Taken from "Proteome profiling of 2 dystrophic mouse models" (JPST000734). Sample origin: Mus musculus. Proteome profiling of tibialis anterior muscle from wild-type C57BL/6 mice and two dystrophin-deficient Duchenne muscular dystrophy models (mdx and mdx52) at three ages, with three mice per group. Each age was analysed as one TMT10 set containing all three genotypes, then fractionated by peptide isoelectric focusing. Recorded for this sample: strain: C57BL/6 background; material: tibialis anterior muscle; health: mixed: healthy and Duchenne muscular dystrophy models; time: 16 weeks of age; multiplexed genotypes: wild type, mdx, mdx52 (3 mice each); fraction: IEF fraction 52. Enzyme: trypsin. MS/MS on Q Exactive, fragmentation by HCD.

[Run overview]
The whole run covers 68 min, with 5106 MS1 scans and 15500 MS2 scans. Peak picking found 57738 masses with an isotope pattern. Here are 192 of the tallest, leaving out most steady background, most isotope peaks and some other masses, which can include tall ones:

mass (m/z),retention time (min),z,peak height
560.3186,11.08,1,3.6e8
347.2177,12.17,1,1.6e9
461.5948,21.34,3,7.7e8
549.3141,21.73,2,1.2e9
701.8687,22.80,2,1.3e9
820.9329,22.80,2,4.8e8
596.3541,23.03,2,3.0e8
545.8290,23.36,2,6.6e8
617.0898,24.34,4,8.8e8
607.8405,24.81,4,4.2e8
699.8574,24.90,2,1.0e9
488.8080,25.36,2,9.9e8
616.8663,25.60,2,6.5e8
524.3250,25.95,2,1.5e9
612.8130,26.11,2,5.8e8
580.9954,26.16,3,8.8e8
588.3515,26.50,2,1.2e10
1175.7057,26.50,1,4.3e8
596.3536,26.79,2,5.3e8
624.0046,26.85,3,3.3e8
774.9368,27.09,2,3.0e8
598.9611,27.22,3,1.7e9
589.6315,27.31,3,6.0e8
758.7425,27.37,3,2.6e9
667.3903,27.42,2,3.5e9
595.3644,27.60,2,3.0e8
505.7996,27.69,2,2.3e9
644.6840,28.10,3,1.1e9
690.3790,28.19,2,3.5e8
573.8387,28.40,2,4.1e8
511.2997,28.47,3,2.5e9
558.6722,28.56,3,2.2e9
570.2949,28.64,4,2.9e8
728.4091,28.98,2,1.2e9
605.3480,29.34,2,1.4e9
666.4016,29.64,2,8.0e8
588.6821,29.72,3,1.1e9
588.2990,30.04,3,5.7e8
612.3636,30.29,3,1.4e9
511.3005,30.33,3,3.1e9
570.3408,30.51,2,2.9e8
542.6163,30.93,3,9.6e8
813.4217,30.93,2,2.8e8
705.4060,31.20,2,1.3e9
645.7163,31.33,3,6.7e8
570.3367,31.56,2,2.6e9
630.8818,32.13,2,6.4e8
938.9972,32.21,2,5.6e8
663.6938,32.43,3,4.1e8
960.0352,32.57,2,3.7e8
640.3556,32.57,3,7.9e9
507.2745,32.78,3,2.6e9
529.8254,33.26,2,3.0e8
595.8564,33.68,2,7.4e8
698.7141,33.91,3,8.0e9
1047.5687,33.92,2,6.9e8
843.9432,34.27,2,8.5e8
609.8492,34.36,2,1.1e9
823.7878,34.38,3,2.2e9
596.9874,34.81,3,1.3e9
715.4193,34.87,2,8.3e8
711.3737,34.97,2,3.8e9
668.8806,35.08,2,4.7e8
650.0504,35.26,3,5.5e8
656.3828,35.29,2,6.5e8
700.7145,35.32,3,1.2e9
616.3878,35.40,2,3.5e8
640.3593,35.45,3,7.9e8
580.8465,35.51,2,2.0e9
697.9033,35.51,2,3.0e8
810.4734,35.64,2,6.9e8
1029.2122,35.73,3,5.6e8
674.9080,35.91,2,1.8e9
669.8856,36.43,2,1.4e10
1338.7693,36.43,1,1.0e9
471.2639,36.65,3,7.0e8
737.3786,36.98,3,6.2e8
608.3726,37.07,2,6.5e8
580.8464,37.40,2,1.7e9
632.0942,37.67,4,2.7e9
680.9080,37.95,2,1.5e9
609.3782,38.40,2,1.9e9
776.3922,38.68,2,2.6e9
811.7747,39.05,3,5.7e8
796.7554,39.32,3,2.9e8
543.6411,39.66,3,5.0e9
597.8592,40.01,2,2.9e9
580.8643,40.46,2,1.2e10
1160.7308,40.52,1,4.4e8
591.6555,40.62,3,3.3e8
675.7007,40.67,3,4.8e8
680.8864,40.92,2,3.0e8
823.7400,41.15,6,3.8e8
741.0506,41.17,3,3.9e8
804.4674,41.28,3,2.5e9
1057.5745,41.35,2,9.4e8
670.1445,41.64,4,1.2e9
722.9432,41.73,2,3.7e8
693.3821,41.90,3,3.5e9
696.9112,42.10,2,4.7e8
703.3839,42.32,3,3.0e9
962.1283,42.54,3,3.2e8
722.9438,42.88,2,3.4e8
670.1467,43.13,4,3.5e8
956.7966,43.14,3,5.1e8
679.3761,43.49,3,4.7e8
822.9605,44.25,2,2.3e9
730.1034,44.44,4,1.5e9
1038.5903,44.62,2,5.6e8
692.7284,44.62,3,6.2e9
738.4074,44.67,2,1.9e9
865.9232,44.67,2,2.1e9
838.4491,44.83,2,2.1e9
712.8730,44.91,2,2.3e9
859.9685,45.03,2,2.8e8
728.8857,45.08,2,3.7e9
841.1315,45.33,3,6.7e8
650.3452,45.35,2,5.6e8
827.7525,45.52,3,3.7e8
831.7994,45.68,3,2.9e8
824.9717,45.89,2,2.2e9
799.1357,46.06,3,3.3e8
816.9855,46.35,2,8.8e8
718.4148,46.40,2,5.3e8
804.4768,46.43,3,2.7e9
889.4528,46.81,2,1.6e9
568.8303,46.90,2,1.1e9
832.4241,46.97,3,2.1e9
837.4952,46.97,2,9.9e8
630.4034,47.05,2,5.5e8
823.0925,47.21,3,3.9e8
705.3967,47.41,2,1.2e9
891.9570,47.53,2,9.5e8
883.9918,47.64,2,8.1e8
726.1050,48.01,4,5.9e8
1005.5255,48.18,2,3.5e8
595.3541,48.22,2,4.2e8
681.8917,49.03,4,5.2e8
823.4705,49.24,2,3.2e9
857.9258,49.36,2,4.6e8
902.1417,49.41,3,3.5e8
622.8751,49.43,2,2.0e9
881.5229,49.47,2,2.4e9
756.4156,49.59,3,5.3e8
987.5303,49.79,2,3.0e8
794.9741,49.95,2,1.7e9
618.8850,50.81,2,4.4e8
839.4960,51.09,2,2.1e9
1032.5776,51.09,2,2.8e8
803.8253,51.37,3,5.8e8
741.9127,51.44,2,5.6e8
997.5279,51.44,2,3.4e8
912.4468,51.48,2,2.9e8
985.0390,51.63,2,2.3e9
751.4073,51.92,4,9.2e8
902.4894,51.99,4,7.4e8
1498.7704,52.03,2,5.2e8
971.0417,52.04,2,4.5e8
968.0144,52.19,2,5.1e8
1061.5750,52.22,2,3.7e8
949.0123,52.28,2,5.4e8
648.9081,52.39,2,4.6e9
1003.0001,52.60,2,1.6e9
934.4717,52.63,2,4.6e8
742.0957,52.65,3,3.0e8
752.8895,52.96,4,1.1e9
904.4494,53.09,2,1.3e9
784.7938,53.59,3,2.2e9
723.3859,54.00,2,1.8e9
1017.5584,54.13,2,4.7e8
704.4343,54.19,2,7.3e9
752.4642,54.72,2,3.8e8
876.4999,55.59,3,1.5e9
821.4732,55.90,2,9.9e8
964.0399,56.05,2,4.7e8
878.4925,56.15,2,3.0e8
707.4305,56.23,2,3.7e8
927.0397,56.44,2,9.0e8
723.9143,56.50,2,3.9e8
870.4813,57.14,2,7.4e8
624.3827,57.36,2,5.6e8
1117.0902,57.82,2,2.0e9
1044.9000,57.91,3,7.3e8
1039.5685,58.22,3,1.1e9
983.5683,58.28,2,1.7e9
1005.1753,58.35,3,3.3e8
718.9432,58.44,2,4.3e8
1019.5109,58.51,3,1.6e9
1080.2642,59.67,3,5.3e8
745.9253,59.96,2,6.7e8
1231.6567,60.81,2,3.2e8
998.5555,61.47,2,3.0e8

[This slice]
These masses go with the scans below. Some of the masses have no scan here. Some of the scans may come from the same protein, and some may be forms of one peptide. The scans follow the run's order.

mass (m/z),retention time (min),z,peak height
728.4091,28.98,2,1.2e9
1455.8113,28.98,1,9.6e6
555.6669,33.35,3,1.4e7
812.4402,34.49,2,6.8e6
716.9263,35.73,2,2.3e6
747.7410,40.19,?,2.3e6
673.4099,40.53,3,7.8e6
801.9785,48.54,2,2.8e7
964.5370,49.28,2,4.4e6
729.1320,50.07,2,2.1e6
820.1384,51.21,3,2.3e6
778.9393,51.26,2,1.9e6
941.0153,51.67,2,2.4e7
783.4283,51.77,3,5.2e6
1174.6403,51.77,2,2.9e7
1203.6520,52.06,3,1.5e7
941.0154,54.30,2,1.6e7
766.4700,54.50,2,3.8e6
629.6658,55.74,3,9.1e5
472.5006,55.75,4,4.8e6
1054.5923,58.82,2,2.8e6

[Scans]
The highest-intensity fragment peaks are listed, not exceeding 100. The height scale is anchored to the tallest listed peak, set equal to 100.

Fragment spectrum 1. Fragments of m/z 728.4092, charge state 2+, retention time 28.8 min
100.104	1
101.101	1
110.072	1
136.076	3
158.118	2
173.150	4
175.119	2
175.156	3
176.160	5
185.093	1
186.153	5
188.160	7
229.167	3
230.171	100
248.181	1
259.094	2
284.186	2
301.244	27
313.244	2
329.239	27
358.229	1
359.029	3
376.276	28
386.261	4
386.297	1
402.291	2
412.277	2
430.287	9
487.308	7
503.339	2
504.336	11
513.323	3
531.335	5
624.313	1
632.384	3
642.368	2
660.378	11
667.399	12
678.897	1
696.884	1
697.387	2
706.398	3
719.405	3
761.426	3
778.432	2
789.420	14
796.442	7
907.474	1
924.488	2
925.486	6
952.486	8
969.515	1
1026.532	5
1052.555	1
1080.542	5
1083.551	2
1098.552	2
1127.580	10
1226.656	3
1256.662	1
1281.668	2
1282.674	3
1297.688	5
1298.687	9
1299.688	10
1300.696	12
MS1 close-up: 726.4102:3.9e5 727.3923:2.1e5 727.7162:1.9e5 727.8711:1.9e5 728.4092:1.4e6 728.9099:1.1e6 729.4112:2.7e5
Peak labels: 376.276 y1; 504.336 y2; 667.399 y3; 796.442 y4; 925.486 y5; 1026.532 y6; 1127.580 y7; 329.239 b1; 430.287 b2; 531.335 b3; 660.378 b4; 789.420 b5; 952.486 b6; 1080.542 b7; 487.308 y2-NH3; 778.432 y4-H2O; 907.474 y5-H2O; 412.277 b2-H2O; 513.323 b3-H2O; 642.368 b4-H2O; 301.244 a1; 402.291 a2; 503.339 a3; 632.384 a4; 761.426 a5; 924.488 a6; 1052.555 a7; 719.405 p-H2O++; 259.094 internal EE; 136.076 Imm-Y; 230.171 cleaved tag
Peptide: (tmt)-VTTEEYQK(tmt) [confident, 99%]
Protein: MICOS complex subunit Mic19 (Chchd3, Q9CRB9)

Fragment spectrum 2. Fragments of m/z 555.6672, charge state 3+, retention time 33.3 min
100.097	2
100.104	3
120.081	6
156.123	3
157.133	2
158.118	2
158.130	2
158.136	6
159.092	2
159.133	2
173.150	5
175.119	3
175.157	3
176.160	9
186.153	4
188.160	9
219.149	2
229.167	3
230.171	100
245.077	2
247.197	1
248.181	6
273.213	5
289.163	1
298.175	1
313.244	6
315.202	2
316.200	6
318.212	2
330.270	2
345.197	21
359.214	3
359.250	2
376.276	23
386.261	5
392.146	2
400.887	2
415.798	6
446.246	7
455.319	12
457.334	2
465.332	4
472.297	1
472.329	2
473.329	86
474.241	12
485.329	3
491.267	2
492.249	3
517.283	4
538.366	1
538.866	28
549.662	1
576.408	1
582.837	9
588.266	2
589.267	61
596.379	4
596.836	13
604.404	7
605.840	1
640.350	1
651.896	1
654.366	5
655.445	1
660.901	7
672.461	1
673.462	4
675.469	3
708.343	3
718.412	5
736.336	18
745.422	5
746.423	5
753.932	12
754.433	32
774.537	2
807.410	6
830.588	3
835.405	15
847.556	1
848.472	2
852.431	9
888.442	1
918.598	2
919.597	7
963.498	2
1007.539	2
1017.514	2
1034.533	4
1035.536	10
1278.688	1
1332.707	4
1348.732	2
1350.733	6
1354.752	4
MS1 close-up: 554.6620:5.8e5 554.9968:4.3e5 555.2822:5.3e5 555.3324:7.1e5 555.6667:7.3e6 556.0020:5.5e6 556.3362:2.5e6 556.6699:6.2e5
Peak labels: 376.276 y1; 473.329 y2; 830.588 y3; 415.798 y3++; 465.332 y4++; 538.866 y5++; 596.379 y6++; 660.901 y7++; 345.197 b1; 474.241 b2; 589.267 b3; 736.336 b4; 835.405 b5; 596.836 b6++; 359.250 y1-NH3; 455.319 y2-H2O; 651.896 y7-H2O++; 446.246 a2; 708.343 a4; 807.410 a5; 549.662 p-H2O+++; 245.077 internal ED; 392.146 internal EDF; 457.334 internal VK(tmt); 604.404 internal FVK(tmt); 120.081 Imm-F; 230.171 cleaved tag
Peptide: (tmt)-DEDFVK(tmt)PK(tmt) [confident, 99%]
Protein: NSFL1 cofactor p47 (Nsfl1c, Q9CZ44)

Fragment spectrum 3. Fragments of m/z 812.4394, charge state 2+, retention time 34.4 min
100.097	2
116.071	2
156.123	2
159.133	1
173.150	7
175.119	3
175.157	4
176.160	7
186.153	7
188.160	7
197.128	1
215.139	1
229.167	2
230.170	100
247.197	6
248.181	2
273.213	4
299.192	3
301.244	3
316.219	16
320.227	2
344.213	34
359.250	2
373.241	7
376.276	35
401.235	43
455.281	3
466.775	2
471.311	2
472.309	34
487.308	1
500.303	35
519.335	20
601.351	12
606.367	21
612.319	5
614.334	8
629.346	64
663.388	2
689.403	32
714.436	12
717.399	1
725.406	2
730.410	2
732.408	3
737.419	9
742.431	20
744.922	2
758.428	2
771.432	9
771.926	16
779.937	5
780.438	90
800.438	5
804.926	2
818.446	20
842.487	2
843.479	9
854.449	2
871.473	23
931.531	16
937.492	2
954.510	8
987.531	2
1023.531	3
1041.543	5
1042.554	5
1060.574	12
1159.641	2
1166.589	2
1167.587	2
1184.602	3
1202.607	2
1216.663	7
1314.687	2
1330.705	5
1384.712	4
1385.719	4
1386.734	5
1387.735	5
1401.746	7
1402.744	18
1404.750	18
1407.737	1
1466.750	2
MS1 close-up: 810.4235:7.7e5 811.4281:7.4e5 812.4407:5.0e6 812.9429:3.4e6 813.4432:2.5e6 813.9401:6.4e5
Peak labels: 376.276 y1; 519.335 y2; 606.367 y3; 612.319 y8++; 344.213 b1; 401.235 b2; 500.303 b3; 629.346 b4; 742.431 b5; 871.473 b6; 359.250 y1-NH3; 689.403 y4-CH4SO; 818.446 y5-CH4SO; 931.531 y6-CH4SO; 1060.574 y7-CH4SO; 1159.641 y8-CH4SO; 1216.663 y9-CH4SO; 725.406 b5-NH3; 854.449 b6-NH3; 954.510 b7-CH4SO; 1041.543 b8-CH4SO; 1184.602 b9-CH4SO; 316.219 a1; 373.241 a2; 472.309 a3; 601.351 a4; 714.436 a5; 843.479 a6; 780.438 p-CH4SO++; 230.170 cleaved tag; 1042.554 b8-CH4SO 13C
Peptide: (tmt)-NGVEIEM(ox)SE(me)K(tmt) [fairly confident, 90%]
Protein: Titin (Ttn, A2ASS6)

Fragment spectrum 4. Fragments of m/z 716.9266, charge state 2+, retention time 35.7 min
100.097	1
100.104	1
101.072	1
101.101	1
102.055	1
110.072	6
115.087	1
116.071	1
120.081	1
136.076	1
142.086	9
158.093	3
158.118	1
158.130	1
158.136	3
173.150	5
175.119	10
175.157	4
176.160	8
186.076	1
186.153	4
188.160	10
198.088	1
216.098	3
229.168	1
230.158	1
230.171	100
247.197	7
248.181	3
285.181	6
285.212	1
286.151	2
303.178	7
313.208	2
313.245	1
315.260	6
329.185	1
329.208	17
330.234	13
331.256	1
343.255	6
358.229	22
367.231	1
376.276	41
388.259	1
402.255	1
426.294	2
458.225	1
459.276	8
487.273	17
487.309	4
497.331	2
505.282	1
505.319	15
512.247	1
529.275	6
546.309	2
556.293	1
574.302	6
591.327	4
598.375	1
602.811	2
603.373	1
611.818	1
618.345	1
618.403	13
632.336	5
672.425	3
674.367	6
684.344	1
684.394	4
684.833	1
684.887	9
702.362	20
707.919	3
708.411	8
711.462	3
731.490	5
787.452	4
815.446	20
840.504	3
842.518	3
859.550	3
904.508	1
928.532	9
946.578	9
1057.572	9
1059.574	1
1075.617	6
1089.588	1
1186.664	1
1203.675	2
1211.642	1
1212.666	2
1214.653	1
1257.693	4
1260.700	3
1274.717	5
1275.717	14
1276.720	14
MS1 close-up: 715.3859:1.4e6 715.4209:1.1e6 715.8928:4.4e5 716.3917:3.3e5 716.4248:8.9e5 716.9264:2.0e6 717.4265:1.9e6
Peak labels: 376.276 y1; 505.319 y2; 618.403 y3; 731.490 y4; 859.550 y5; 946.578 y6; 1075.617 y7; 358.229 b1; 487.273 b2; 574.302 b3; 702.362 b4; 815.446 b5; 928.532 b6; 1057.572 b7; 487.309 y2-H2O; 842.518 y5-NH3; 556.293 b3-H2O; 330.234 a1; 459.276 a2; 546.309 a3; 674.367 a4; 787.452 a5; 707.919 p-H2O++; 708.411 p-NH3++; 458.225 internal ESQL; 101.072 Imm-Q; 102.055 Imm-E; 230.171 cleaved tag
Peptide: (tmt)-QESQLLEK(tmt) [confident, 99%]
Protein: Centrosomal protein of 170 kDa (Cep170, Q6A065)

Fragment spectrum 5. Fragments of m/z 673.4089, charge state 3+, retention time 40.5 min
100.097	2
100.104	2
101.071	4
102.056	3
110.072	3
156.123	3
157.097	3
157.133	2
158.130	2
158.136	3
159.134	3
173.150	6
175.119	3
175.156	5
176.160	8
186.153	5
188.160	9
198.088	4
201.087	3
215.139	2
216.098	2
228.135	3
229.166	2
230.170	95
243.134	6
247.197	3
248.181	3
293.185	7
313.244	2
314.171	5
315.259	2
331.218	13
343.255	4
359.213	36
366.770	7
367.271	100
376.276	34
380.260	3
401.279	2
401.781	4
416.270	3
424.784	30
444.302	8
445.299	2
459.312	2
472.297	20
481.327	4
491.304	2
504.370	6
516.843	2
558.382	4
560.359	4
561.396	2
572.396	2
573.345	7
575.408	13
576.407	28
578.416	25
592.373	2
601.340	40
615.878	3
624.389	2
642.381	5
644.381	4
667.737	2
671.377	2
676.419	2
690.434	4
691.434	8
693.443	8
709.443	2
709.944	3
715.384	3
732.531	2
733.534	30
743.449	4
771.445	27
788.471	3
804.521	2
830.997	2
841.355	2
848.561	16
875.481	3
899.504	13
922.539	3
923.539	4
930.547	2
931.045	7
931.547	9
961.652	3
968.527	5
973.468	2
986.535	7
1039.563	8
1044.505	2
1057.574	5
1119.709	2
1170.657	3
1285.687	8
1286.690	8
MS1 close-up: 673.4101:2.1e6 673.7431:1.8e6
Peak labels: 376.276 y1; 733.534 y2; 367.271 y2++; 848.561 y3; 424.784 y3++; 961.652 y4; 481.327 y4++; 516.843 y5++; 1119.709 y6; 560.359 y6++; 624.389 y7++; 709.443 y9++; 359.213 b1; 472.297 b2; 601.340 b3; 771.445 b5; 899.504 b6; 986.535 b7; 1057.574 b8; 1170.657 b9; 1285.687 b10; 416.270 y3-NH3++; 615.878 y7-NH3++; 968.527 b7-H2O; 1039.563 b8-H2O; 331.218 a1; 444.302 a2; 573.345 a3; 743.449 a5; 667.737 p-NH3+++; 198.088 internal QS-H2O; 201.087 internal EA; 215.139 internal LE-CO; 216.098 internal QS; 228.135 internal VQ; 243.134 internal LE; 314.171 internal LEA; 101.071 Imm-Q; 102.056 Imm-E; 230.170 cleaved tag; 709.944 y9++ 13C; 1286.690 b10 13C
Peptide: (tmt)-ELEAVQSAIN(deam)K(tmt)K(tmt) [confident, 99%]
Protein: Titin (Ttn, A2ASS6)

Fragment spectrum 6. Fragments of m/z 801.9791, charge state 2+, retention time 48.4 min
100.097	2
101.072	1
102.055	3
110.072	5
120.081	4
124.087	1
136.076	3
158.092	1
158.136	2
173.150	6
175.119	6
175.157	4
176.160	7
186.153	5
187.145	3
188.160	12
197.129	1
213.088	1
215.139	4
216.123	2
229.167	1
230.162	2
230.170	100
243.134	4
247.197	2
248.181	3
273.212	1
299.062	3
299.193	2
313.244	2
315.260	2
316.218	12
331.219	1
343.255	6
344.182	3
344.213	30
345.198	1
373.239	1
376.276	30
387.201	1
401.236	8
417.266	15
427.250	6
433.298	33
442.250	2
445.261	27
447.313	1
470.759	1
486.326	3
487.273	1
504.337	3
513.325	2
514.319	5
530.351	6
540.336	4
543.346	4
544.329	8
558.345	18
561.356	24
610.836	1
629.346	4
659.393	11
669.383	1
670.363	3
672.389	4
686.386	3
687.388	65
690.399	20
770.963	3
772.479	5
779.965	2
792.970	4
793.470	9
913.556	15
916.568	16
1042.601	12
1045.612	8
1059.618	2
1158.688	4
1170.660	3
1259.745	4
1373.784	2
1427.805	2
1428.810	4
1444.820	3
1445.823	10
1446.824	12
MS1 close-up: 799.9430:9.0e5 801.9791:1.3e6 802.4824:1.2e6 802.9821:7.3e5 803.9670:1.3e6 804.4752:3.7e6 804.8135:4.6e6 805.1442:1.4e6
Peak labels: 376.276 y1; 433.298 y2; 561.356 y3; 690.399 y4; 916.568 y6; 1045.612 y7; 1158.688 y8; 1259.745 y9; 344.213 b1; 445.261 b2; 558.345 b3; 687.388 b4; 913.556 b6; 1042.601 b7; 1170.660 b8; 543.346 y3-H2O; 544.329 y3-NH3; 672.389 y4-H2O; 427.250 b2-H2O; 540.336 b3-H2O; 669.383 b4-H2O; 670.363 b4-NH3; 316.218 a1; 417.266 a2; 530.351 a3; 659.393 a4; 792.970 p-H2O++; 793.470 p-NH3++; 187.145 internal TL-CO; 197.129 internal TL-H2O; 215.139 internal TL; 243.134 internal LE; 344.182 internal TLE; 101.072 Imm-Q; 102.055 Imm-E; 230.170 cleaved tag
Peptide: (tmt)-NTLEILEQGK(tmt) [confident, 99%]
Protein: Thiosulfate sulfurtransferase/rhodanese-like domain-containing protein 3 (Tstd3, Q9D0B5)

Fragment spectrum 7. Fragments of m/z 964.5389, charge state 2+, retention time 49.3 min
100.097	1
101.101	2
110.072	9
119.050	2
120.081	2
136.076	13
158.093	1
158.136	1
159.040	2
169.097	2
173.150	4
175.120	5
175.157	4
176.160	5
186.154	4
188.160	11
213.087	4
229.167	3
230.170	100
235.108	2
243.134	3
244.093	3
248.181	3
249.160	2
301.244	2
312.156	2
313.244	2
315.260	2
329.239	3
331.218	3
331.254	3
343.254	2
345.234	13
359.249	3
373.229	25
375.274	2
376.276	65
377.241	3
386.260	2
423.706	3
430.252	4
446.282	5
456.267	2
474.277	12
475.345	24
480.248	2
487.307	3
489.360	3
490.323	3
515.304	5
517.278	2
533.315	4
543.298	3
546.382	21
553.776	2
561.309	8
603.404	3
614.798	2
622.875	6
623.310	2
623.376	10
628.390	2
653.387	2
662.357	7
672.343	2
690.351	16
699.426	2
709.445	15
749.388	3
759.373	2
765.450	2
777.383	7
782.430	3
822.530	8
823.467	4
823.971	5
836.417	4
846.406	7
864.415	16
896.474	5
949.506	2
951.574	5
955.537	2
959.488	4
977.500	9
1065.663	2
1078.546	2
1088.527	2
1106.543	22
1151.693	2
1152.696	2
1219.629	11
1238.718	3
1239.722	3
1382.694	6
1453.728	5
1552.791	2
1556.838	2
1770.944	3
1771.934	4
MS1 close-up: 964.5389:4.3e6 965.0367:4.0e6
Peak labels: 376.276 y1; 475.345 y2; 546.382 y3; 709.445 y4; 822.530 y5; 951.574 y6; 1151.693 y8; 1238.718 y9; 373.229 b1; 474.277 b2; 561.309 b3; 690.351 b4; 777.383 b5; 864.415 b6; 977.500 b7; 1106.543 b8; 1219.629 b9; 1382.694 b10; 1453.728 b11; 1552.791 b12; 359.249 y1-NH3; 456.267 b2-H2O; 543.298 b3-H2O; 672.343 b4-H2O; 759.373 b5-H2O; 846.406 b6-H2O; 959.488 b7-H2O; 1088.527 b8-H2O; 345.234 a1; 446.282 a2; 533.315 a3; 662.357 a4; 749.388 a5; 836.417 a6; 949.506 a7; 1078.546 a8; 955.537 p-H2O++; 235.108 internal YA; 243.134 internal LE; 136.076 Imm-Y; 230.170 cleaved tag; 1152.696 y8 13C; 1239.722 y9 13C
Peptide: (tmt)-E(me)TSESSLELYAVK(tmt) [fairly confident, 90%]
Protein: Titin (Ttn, A2ASS6)

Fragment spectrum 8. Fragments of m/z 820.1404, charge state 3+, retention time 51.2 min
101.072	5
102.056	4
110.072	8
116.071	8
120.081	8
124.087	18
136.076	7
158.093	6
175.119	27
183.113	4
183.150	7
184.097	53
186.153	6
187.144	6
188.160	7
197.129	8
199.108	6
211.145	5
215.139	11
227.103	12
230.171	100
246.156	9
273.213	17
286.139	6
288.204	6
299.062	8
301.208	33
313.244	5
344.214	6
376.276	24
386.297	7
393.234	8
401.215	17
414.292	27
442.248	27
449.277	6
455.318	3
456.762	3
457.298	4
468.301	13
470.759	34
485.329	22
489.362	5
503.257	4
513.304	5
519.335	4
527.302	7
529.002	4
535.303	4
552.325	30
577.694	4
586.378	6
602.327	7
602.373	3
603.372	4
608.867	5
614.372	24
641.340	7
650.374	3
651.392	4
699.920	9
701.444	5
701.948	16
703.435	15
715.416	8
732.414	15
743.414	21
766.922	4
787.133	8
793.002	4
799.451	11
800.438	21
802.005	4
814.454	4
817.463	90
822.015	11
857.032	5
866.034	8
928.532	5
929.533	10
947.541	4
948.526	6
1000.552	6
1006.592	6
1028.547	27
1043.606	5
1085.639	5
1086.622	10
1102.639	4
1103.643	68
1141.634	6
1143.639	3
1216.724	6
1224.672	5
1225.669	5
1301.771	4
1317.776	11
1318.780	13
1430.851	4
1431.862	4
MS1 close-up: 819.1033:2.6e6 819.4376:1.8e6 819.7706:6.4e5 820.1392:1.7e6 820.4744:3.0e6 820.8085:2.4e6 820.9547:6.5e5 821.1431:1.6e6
Peak labels: 175.119 y1; 401.215 y3; 1006.592 y6; 1103.643 y7; 552.325 y7++; 1216.724 y8; 608.867 y8++; 1317.776 y9; 1430.851 y10; 301.208 b1; 414.292 b2; 485.329 b3; 614.372 b4; 743.414 b5; 800.438 b6; 1028.547 b7; 1141.634 b8; 158.093 y1-NH3; 1085.639 y7-H2O; 1086.622 y7-NH3; 1224.672 b9-H2O; 273.213 a1; 386.297 a2; 586.378 a4; 715.416 a5; 1000.552 a7; 703.435 internal PTFK(tmt); 929.533 internal PTFK(tmt)PE; 102.056 Imm-E; 120.081 Imm-F; 230.171 cleaved tag; 1225.669 b9-H2O 13C; 1318.780 y9 13C; 1431.862 y10 13C
Peptide: (tmt)-ALAEEGK(succ)ITIPTFK(tmt)PER [fairly confident, 90%]
Protein: Titin (Ttn, A2ASS6)

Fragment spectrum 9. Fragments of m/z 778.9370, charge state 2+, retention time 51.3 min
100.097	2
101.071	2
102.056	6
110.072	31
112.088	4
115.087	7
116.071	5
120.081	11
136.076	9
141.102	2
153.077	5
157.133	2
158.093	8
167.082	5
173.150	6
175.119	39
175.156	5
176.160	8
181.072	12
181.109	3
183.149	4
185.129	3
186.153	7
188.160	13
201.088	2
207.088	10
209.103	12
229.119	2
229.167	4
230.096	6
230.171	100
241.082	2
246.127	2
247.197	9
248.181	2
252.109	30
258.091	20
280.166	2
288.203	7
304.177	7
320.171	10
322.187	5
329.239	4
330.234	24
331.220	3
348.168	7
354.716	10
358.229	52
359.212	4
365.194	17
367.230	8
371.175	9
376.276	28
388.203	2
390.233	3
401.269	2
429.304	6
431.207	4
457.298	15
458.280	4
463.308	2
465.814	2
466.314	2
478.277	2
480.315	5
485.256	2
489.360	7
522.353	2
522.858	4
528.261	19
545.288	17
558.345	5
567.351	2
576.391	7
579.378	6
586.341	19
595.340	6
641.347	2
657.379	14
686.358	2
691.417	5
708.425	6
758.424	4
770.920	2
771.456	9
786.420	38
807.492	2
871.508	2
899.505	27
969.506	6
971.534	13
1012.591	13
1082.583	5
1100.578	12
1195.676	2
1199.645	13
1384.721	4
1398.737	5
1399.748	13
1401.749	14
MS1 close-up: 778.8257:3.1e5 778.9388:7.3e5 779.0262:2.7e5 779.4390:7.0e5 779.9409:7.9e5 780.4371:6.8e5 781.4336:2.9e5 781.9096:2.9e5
Peak labels: 175.119 y1; 288.203 y2; 545.288 y4; 771.456 y6; 971.534 y8; 1100.578 y9; 1199.645 y10; 358.229 b1; 457.298 b2; 586.341 b3; 657.379 b4; 786.420 b5; 899.505 b6; 1012.591 b7; 158.093 y1-NH3; 431.207 y3-NH3; 528.261 y4-NH3; 641.347 y5-NH3; 330.234 a1; 429.304 a2; 558.345 a3; 758.424 a5; 871.508 a6; 371.175 internal LPC(cam); 101.071 Imm-Q; 102.056 Imm-E; 112.088 Imm-R-NH3; 230.171 cleaved tag
Peptide: (tmt)-QVEAELLPC(cam)LR [confident, 99%]
Protein: Aflatoxin B1 aldehyde reductase member 2 (Akr7a2, Q8CG76)

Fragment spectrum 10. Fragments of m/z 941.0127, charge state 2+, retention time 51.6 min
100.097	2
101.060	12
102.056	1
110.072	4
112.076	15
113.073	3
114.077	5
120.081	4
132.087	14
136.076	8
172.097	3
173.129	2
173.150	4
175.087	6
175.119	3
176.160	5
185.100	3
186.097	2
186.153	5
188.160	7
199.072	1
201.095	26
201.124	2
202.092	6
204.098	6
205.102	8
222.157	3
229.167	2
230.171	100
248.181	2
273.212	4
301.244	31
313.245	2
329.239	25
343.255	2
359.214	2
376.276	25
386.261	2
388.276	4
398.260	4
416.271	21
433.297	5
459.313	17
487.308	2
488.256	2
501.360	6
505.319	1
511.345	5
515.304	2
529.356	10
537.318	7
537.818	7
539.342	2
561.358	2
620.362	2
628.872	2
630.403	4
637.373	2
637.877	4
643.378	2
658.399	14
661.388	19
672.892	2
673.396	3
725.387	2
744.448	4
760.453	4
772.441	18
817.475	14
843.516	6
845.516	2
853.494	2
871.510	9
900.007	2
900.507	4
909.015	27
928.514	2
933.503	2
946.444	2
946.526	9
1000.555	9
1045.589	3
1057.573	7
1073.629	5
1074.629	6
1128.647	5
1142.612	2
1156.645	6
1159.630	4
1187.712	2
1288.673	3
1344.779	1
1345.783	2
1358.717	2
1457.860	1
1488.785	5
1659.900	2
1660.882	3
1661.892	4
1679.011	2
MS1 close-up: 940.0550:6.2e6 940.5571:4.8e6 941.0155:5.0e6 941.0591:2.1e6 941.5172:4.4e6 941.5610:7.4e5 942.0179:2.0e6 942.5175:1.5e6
Peak labels: 376.276 y1; 725.387 y3; 329.239 b1; 416.271 b2; 529.356 b3; 658.399 b4; 772.441 b5; 871.510 b6; 1000.555 b7; 1057.573 b8; 1156.645 b9; 1358.717 b10; 459.313 y2-CH4SO; 661.388 y3-CH4SO; 760.453 y4-CH4SO; 817.475 y5-CH4SO; 946.526 y6-CH4SO; 1045.589 y7-CH4SO; 1159.630 y8-CH4SO; 1288.673 y9-CH4SO; 1488.785 y11-CH4SO; 398.260 b2-H2O; 511.345 b3-H2O; 853.494 b6-H2O; 301.244 a1; 388.276 a2; 501.360 a3; 630.403 a4; 744.448 a5; 843.516 a6; 1128.647 a9; 909.015 p-CH4SO++; 102.056 Imm-E; 230.171 cleaved tag
Peptide: (tmt)-VSLENVEGVW(ox)M(ox)K(tmt) [fairly confident, 90%]
Protein: Titin (Ttn, A2ASS6)

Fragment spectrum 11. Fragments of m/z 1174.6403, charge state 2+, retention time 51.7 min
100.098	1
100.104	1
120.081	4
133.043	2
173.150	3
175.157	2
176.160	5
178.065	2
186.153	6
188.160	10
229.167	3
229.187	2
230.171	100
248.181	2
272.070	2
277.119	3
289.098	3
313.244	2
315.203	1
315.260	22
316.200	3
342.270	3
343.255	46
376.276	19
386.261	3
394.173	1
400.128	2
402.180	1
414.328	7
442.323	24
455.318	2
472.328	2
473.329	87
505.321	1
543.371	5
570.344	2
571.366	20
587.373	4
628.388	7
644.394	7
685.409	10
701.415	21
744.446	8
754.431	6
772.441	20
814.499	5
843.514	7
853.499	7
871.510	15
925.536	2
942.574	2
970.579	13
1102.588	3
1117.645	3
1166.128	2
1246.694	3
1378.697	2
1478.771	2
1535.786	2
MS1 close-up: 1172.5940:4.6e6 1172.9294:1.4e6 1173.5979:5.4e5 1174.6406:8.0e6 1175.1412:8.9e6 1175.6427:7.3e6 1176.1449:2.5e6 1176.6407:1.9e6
Peak labels: 376.276 y1; 473.329 y2; 587.373 y3; 644.394 y4; 701.415 y5; 814.499 y6; 1102.588 y8; 1378.697 y10; 343.255 b1; 442.323 b2; 571.366 b3; 628.388 b4; 685.409 b5; 772.441 b6; 871.510 b7; 970.579 b8; 1117.645 b9; 1246.694 b10; 455.318 y2-H2O; 570.344 y3-NH3; 925.536 y7-NH3; 754.431 b6-H2O; 853.499 b7-H2O; 315.260 a1; 414.328 a2; 543.371 a3; 744.446 a6; 843.514 a7; 1166.128 p-NH3++; 277.119 internal FE; 289.098 internal C(cam)Q; 402.180 internal C(cam)QI; 120.081 Imm-F; 133.043 Imm-C(cam); 230.171 cleaved tag
Peptide: (tmt)-LVEGGSVVFEC(cam)QIGGNPK(tmt) [confident, 99%]
Protein: Titin (Ttn, A2ASS6)

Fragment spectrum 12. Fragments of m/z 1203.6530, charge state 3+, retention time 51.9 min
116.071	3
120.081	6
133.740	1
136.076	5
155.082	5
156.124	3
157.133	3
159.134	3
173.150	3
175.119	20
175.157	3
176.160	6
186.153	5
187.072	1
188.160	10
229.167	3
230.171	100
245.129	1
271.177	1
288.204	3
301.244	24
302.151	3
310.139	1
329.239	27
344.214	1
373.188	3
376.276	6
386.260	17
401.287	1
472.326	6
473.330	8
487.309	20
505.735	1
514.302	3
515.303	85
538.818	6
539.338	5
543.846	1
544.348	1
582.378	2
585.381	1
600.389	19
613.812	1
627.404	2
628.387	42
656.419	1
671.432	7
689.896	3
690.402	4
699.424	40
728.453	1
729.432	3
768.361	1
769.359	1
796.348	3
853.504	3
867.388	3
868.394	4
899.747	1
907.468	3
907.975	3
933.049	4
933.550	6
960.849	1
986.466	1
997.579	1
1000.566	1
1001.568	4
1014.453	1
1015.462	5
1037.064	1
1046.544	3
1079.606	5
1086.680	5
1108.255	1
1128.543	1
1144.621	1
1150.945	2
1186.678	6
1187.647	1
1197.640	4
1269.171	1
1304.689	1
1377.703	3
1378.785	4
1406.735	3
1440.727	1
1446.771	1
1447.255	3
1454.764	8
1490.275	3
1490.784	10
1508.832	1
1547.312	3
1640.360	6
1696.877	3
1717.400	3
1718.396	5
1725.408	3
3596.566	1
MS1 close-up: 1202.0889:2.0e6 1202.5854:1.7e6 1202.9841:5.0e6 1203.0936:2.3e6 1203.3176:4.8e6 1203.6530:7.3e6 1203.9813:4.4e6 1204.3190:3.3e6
Peak labels: 175.119 y1; 288.204 y2; 401.287 y3; 472.326 y4; 600.389 y5; 729.432 y6; 1086.680 y7; 543.846 y7++; 1378.785 y9; 689.896 y9++; 933.049 y11++; 997.579 y12++; 1454.764 y20++; 1490.275 y21++; 329.239 b1; 386.260 b2; 515.303 b3; 628.387 b4; 699.424 b5; 853.504 b7; 1000.566 b8; 271.177 y2-NH3; 301.244 a1; 487.309 a3; 671.432 a5; 155.082 internal PG; 187.072 internal GE; 302.151 internal PGF; 373.188 internal APGF; 120.081 Imm-F; 136.076 Imm-Y; 230.171 cleaved tag; 544.348 y7++ 13C; 690.402 y9++ 13C; 933.550 y11++ 13C; 1001.568 b8 13C; 1490.784 y21++ 13C
Peptide: (tmt)-VGEIAPGFAYSEYEK(tmt)EYEK(tmt)EQALIR selected as M+2 [confident, 99%]
Protein: Titin (Ttn, A2ASS6)

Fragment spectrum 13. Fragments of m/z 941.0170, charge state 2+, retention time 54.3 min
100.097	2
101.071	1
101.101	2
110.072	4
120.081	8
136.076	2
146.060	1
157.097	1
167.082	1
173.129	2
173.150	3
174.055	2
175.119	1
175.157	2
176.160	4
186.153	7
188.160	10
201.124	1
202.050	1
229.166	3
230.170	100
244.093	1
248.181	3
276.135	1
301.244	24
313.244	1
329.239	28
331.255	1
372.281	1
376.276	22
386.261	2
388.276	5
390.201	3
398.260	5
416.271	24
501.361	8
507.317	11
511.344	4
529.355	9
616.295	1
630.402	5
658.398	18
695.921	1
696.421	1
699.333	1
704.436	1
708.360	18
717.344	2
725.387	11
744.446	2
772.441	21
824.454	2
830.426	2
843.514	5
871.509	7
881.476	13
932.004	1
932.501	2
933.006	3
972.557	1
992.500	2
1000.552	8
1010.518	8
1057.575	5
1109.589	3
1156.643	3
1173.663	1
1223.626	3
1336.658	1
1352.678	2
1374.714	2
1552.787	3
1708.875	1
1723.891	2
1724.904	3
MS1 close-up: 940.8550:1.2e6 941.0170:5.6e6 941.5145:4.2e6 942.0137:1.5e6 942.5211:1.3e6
Same precursor as scan 10, but 3 min later. A modification may sit on another residue here, which would move the fragments between the two sites. Shared peaks include that scan's b4, b5, b6, b7, b8, b9, y1 and y3.
Peak labels: 376.276 y1; 507.317 y2; 725.387 y3; 824.454 y4; 881.476 y5; 1010.518 y6; 1109.589 y7; 1223.626 y8; 1352.678 y9; 1552.787 y11; 329.239 b1; 416.271 b2; 529.355 b3; 658.398 b4; 772.441 b5; 871.509 b6; 1000.552 b7; 1057.575 b8; 1156.643 b9; 1374.714 b10; 708.360 y3-NH3; 992.500 y6-H2O; 398.260 b2-H2O; 511.344 b3-H2O; 301.244 a1; 388.276 a2; 501.361 a3; 630.402 a4; 744.446 a5; 843.514 a6; 972.557 a7; 932.004 p-H2O++; 932.501 p-NH3++; 157.097 internal GV; 173.129 internal SL-CO; 201.124 internal SL; 244.093 internal EN; 230.170 cleaved tag; 933.006 p-NH3++ 13C
Peptide: (tmt)-VSLENVEGVW(diox)MK(tmt) [fairly confident, 90%]
Protein: Titin (Ttn, A2ASS6)

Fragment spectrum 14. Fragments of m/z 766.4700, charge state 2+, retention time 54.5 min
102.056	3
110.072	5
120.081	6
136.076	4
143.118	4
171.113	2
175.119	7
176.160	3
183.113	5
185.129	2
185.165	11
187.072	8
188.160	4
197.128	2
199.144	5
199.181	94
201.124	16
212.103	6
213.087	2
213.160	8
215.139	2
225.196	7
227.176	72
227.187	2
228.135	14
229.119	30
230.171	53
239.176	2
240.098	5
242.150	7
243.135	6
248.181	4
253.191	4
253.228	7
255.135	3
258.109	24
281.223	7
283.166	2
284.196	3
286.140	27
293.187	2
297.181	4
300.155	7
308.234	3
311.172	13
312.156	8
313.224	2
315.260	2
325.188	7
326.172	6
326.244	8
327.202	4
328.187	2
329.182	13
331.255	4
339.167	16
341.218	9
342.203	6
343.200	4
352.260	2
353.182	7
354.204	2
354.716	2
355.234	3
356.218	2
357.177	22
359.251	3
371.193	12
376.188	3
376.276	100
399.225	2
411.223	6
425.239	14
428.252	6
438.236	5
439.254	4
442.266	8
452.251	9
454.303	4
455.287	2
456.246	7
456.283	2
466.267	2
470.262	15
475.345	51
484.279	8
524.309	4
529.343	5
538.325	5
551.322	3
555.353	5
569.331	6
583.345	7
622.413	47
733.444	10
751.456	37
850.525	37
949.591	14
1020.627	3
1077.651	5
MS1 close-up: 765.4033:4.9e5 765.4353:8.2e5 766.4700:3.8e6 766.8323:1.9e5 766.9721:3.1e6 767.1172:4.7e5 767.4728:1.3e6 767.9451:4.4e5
Peak labels: 376.276 y1; 475.345 y2; 622.413 y3; 751.456 y4; 850.525 y5; 949.591 y6; 1020.627 y7; 1077.651 y8; 227.176 b2; 326.244 b3; 455.287 b4; 583.345 b6; 359.251 y1-NH3; 733.444 y4-H2O; 308.234 b3-H2O; 199.181 a2; 555.353 a6; 143.118 internal AV-CO; 171.113 internal AV; 185.165 internal IV-CO; 187.072 internal EG; 199.144 internal VV; 201.124 internal VE-CO; 213.160 internal IV; 228.135 internal GAV; 229.119 internal VE; 240.098 internal EGA-H2O; 258.109 internal EGA; 286.140 internal VEG; 327.202 internal GAVV; 328.187 internal VVE; 342.203 internal IVE; 357.177 internal VEGA; 376.188 internal VEF; 399.225 internal IVEG; 102.056 Imm-E; 120.081 Imm-F; 230.171 cleaved tag
Peptide: LIVEGAVVEFVK(tmt) [confident, 99%]
Protein: Titin (Ttn, A2ASS6)

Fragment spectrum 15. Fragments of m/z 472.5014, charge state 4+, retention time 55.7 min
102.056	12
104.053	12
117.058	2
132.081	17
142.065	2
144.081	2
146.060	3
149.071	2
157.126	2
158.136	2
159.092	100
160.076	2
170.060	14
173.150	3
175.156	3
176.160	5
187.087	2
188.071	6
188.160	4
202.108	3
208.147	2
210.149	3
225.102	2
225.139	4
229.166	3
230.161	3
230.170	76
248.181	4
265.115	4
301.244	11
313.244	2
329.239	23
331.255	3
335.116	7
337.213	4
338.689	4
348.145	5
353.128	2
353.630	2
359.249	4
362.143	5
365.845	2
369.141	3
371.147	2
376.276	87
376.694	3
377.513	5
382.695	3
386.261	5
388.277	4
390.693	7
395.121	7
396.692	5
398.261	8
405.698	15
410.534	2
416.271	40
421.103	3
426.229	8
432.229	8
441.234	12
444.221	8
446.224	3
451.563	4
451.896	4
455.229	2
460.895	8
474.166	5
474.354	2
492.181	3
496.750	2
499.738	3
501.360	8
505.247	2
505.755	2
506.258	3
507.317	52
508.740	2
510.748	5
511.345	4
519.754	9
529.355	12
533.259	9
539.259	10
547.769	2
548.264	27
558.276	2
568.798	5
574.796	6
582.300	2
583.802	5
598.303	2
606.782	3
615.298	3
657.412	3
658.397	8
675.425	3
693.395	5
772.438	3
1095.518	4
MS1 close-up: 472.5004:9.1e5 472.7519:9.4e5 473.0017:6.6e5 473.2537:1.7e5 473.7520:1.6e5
Against scan 13, the neutral mass is about 5.96 Da heavier. Recurring here: scan 13's b1, b2, b3, b4, b5, y1 and y2.
Peak labels: 376.276 y1; 507.317 y2; 693.395 y3; 508.740 y6++; 558.276 y7++; 615.298 y8++; 329.239 b1; 416.271 b2; 529.355 b3; 658.397 b4; 772.438 b5; 1095.518 b8; 359.249 y1-NH3; 338.689 y3-NH3++; 499.738 y6-H2O++; 606.782 y8-NH3++; 398.261 b2-H2O; 511.345 b3-H2O; 301.244 a1; 388.277 a2; 501.360 a3; 102.056 Imm-E; 104.053 Imm-M; 159.092 Imm-W; 230.170 cleaved tag
Peptide: (tmt)-VSLENVEGVWMK(tmt) with a calcium ion in place of two protons (+37.947 Da) (unlocalised) [fairly confident, 90%]
Protein: Titin (Ttn, A2ASS6)

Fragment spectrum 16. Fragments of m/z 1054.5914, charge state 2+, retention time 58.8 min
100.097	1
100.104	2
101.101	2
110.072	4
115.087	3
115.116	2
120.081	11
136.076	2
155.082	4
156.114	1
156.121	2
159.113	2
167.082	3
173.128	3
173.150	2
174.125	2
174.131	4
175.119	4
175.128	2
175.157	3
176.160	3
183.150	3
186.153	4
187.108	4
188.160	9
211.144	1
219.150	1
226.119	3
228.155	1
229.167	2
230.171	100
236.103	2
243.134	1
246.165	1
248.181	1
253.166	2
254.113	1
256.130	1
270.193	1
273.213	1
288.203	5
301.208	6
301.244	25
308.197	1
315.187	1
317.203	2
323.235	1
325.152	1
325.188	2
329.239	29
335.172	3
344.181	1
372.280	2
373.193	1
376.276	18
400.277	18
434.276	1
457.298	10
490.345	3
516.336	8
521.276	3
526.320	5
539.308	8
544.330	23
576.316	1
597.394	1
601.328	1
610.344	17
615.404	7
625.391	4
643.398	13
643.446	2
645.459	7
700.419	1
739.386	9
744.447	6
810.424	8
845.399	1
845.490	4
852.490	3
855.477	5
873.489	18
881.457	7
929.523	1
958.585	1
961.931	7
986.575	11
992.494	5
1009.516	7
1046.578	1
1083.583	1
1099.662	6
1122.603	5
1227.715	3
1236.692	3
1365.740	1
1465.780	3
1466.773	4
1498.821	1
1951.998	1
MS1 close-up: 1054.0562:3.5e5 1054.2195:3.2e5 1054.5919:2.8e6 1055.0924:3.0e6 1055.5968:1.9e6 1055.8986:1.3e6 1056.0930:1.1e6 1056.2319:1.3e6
Peak labels: 376.276 y1; 539.308 y2; 610.344 y3; 739.386 y4; 810.424 y5; 881.457 y6; 1009.516 y7; 1122.603 y8; 1465.780 y11; 329.239 b1; 400.277 b2; 457.298 b3; 544.330 b4; 643.398 b5; 744.447 b6; 873.489 b7; 986.575 b8; 1099.662 b9; 1227.715 b10; 1498.821 b13; 992.494 y7-NH3; 526.320 b4-H2O; 625.391 b5-H2O; 855.477 b7-H2O; 301.244 a1; 372.280 a2; 516.336 a4; 615.404 a5; 845.490 a7; 958.585 a8; 159.113 internal SV-CO; 187.108 internal SV; 243.134 internal EL; 344.181 internal TEL; 230.171 cleaved tag; 1466.773 y11 13C
Peptide: (tmt)-VAGSVTELIQAAEAM(diox)K(tmt) [fairly confident, 90%]
Protein: Talin-1 (Tln1, P26039)

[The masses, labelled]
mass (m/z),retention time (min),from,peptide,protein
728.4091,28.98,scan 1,(tmt)-VTTEEYQK(tmt),Chchd3
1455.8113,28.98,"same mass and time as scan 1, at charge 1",(tmt)-VTTEEYQK(tmt),Chchd3
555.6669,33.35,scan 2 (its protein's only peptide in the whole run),(tmt)-DEDFVK(tmt)PK(tmt),Nsfl1c (rests on one peptide)
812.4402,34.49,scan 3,(tmt)-NGVEIEM(ox)SE(me)K(tmt),Ttn
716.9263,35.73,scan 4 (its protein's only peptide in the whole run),(tmt)-QESQLLEK(tmt),Cep170 (rests on one peptide)
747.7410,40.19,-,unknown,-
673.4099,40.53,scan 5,(tmt)-ELEAVQSAIN(deam)K(tmt)K(tmt),Ttn
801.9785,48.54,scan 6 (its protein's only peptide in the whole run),(tmt)-NTLEILEQGK(tmt),Tstd3 (rests on one peptide)
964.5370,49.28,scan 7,(tmt)-E(me)TSESSLELYAVK(tmt),Ttn
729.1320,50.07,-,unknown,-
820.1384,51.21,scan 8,(tmt)-ALAEEGK(succ)ITIPTFK(tmt)PER,Ttn
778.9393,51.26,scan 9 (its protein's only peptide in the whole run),(tmt)-QVEAELLPC(cam)LR,Akr7a2 (rests on one peptide)
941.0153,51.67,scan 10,(tmt)-VSLENVEGVW(ox)M(ox)K(tmt),Ttn
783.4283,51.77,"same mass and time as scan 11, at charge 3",(tmt)-LVEGGSVVFEC(cam)QIGGNPK(tmt),Ttn
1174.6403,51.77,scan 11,(tmt)-LVEGGSVVFEC(cam)QIGGNPK(tmt),Ttn
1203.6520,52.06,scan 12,(tmt)-VGEIAPGFAYSEYEK(tmt)EYEK(tmt)EQALIR selected as M+2,Ttn
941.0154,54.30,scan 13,(tmt)-VSLENVEGVW(diox)MK(tmt),Ttn
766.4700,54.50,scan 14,LIVEGAVVEFVK(tmt),Ttn
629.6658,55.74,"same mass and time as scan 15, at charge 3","(tmt)-VSLENVEGVWMK(tmt) and a calcium ion in place of two protons (+37.947 Da), position not fixed by the fragments",Ttn
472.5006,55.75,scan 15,"(tmt)-VSLENVEGVWMK(tmt), carrying a calcium ion in place of two protons (+37.947 Da) at an undetermined site",Ttn
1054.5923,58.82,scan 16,(tmt)-VAGSVTELIQAAEAM(diox)K(tmt),Tln1

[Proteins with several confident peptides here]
- Scans 3, 5, 7, 8, 10, 11, 12, 13, 14 and 15: 8 peptides of Titin (Ttn, A2ASS6). These scans cover residues 1095-1112, 1204-1228, 2058-2074, 2266-2277, 2385-2396, 2923-2932, 4537-4548 and 5145-5157 of its 35213 residues.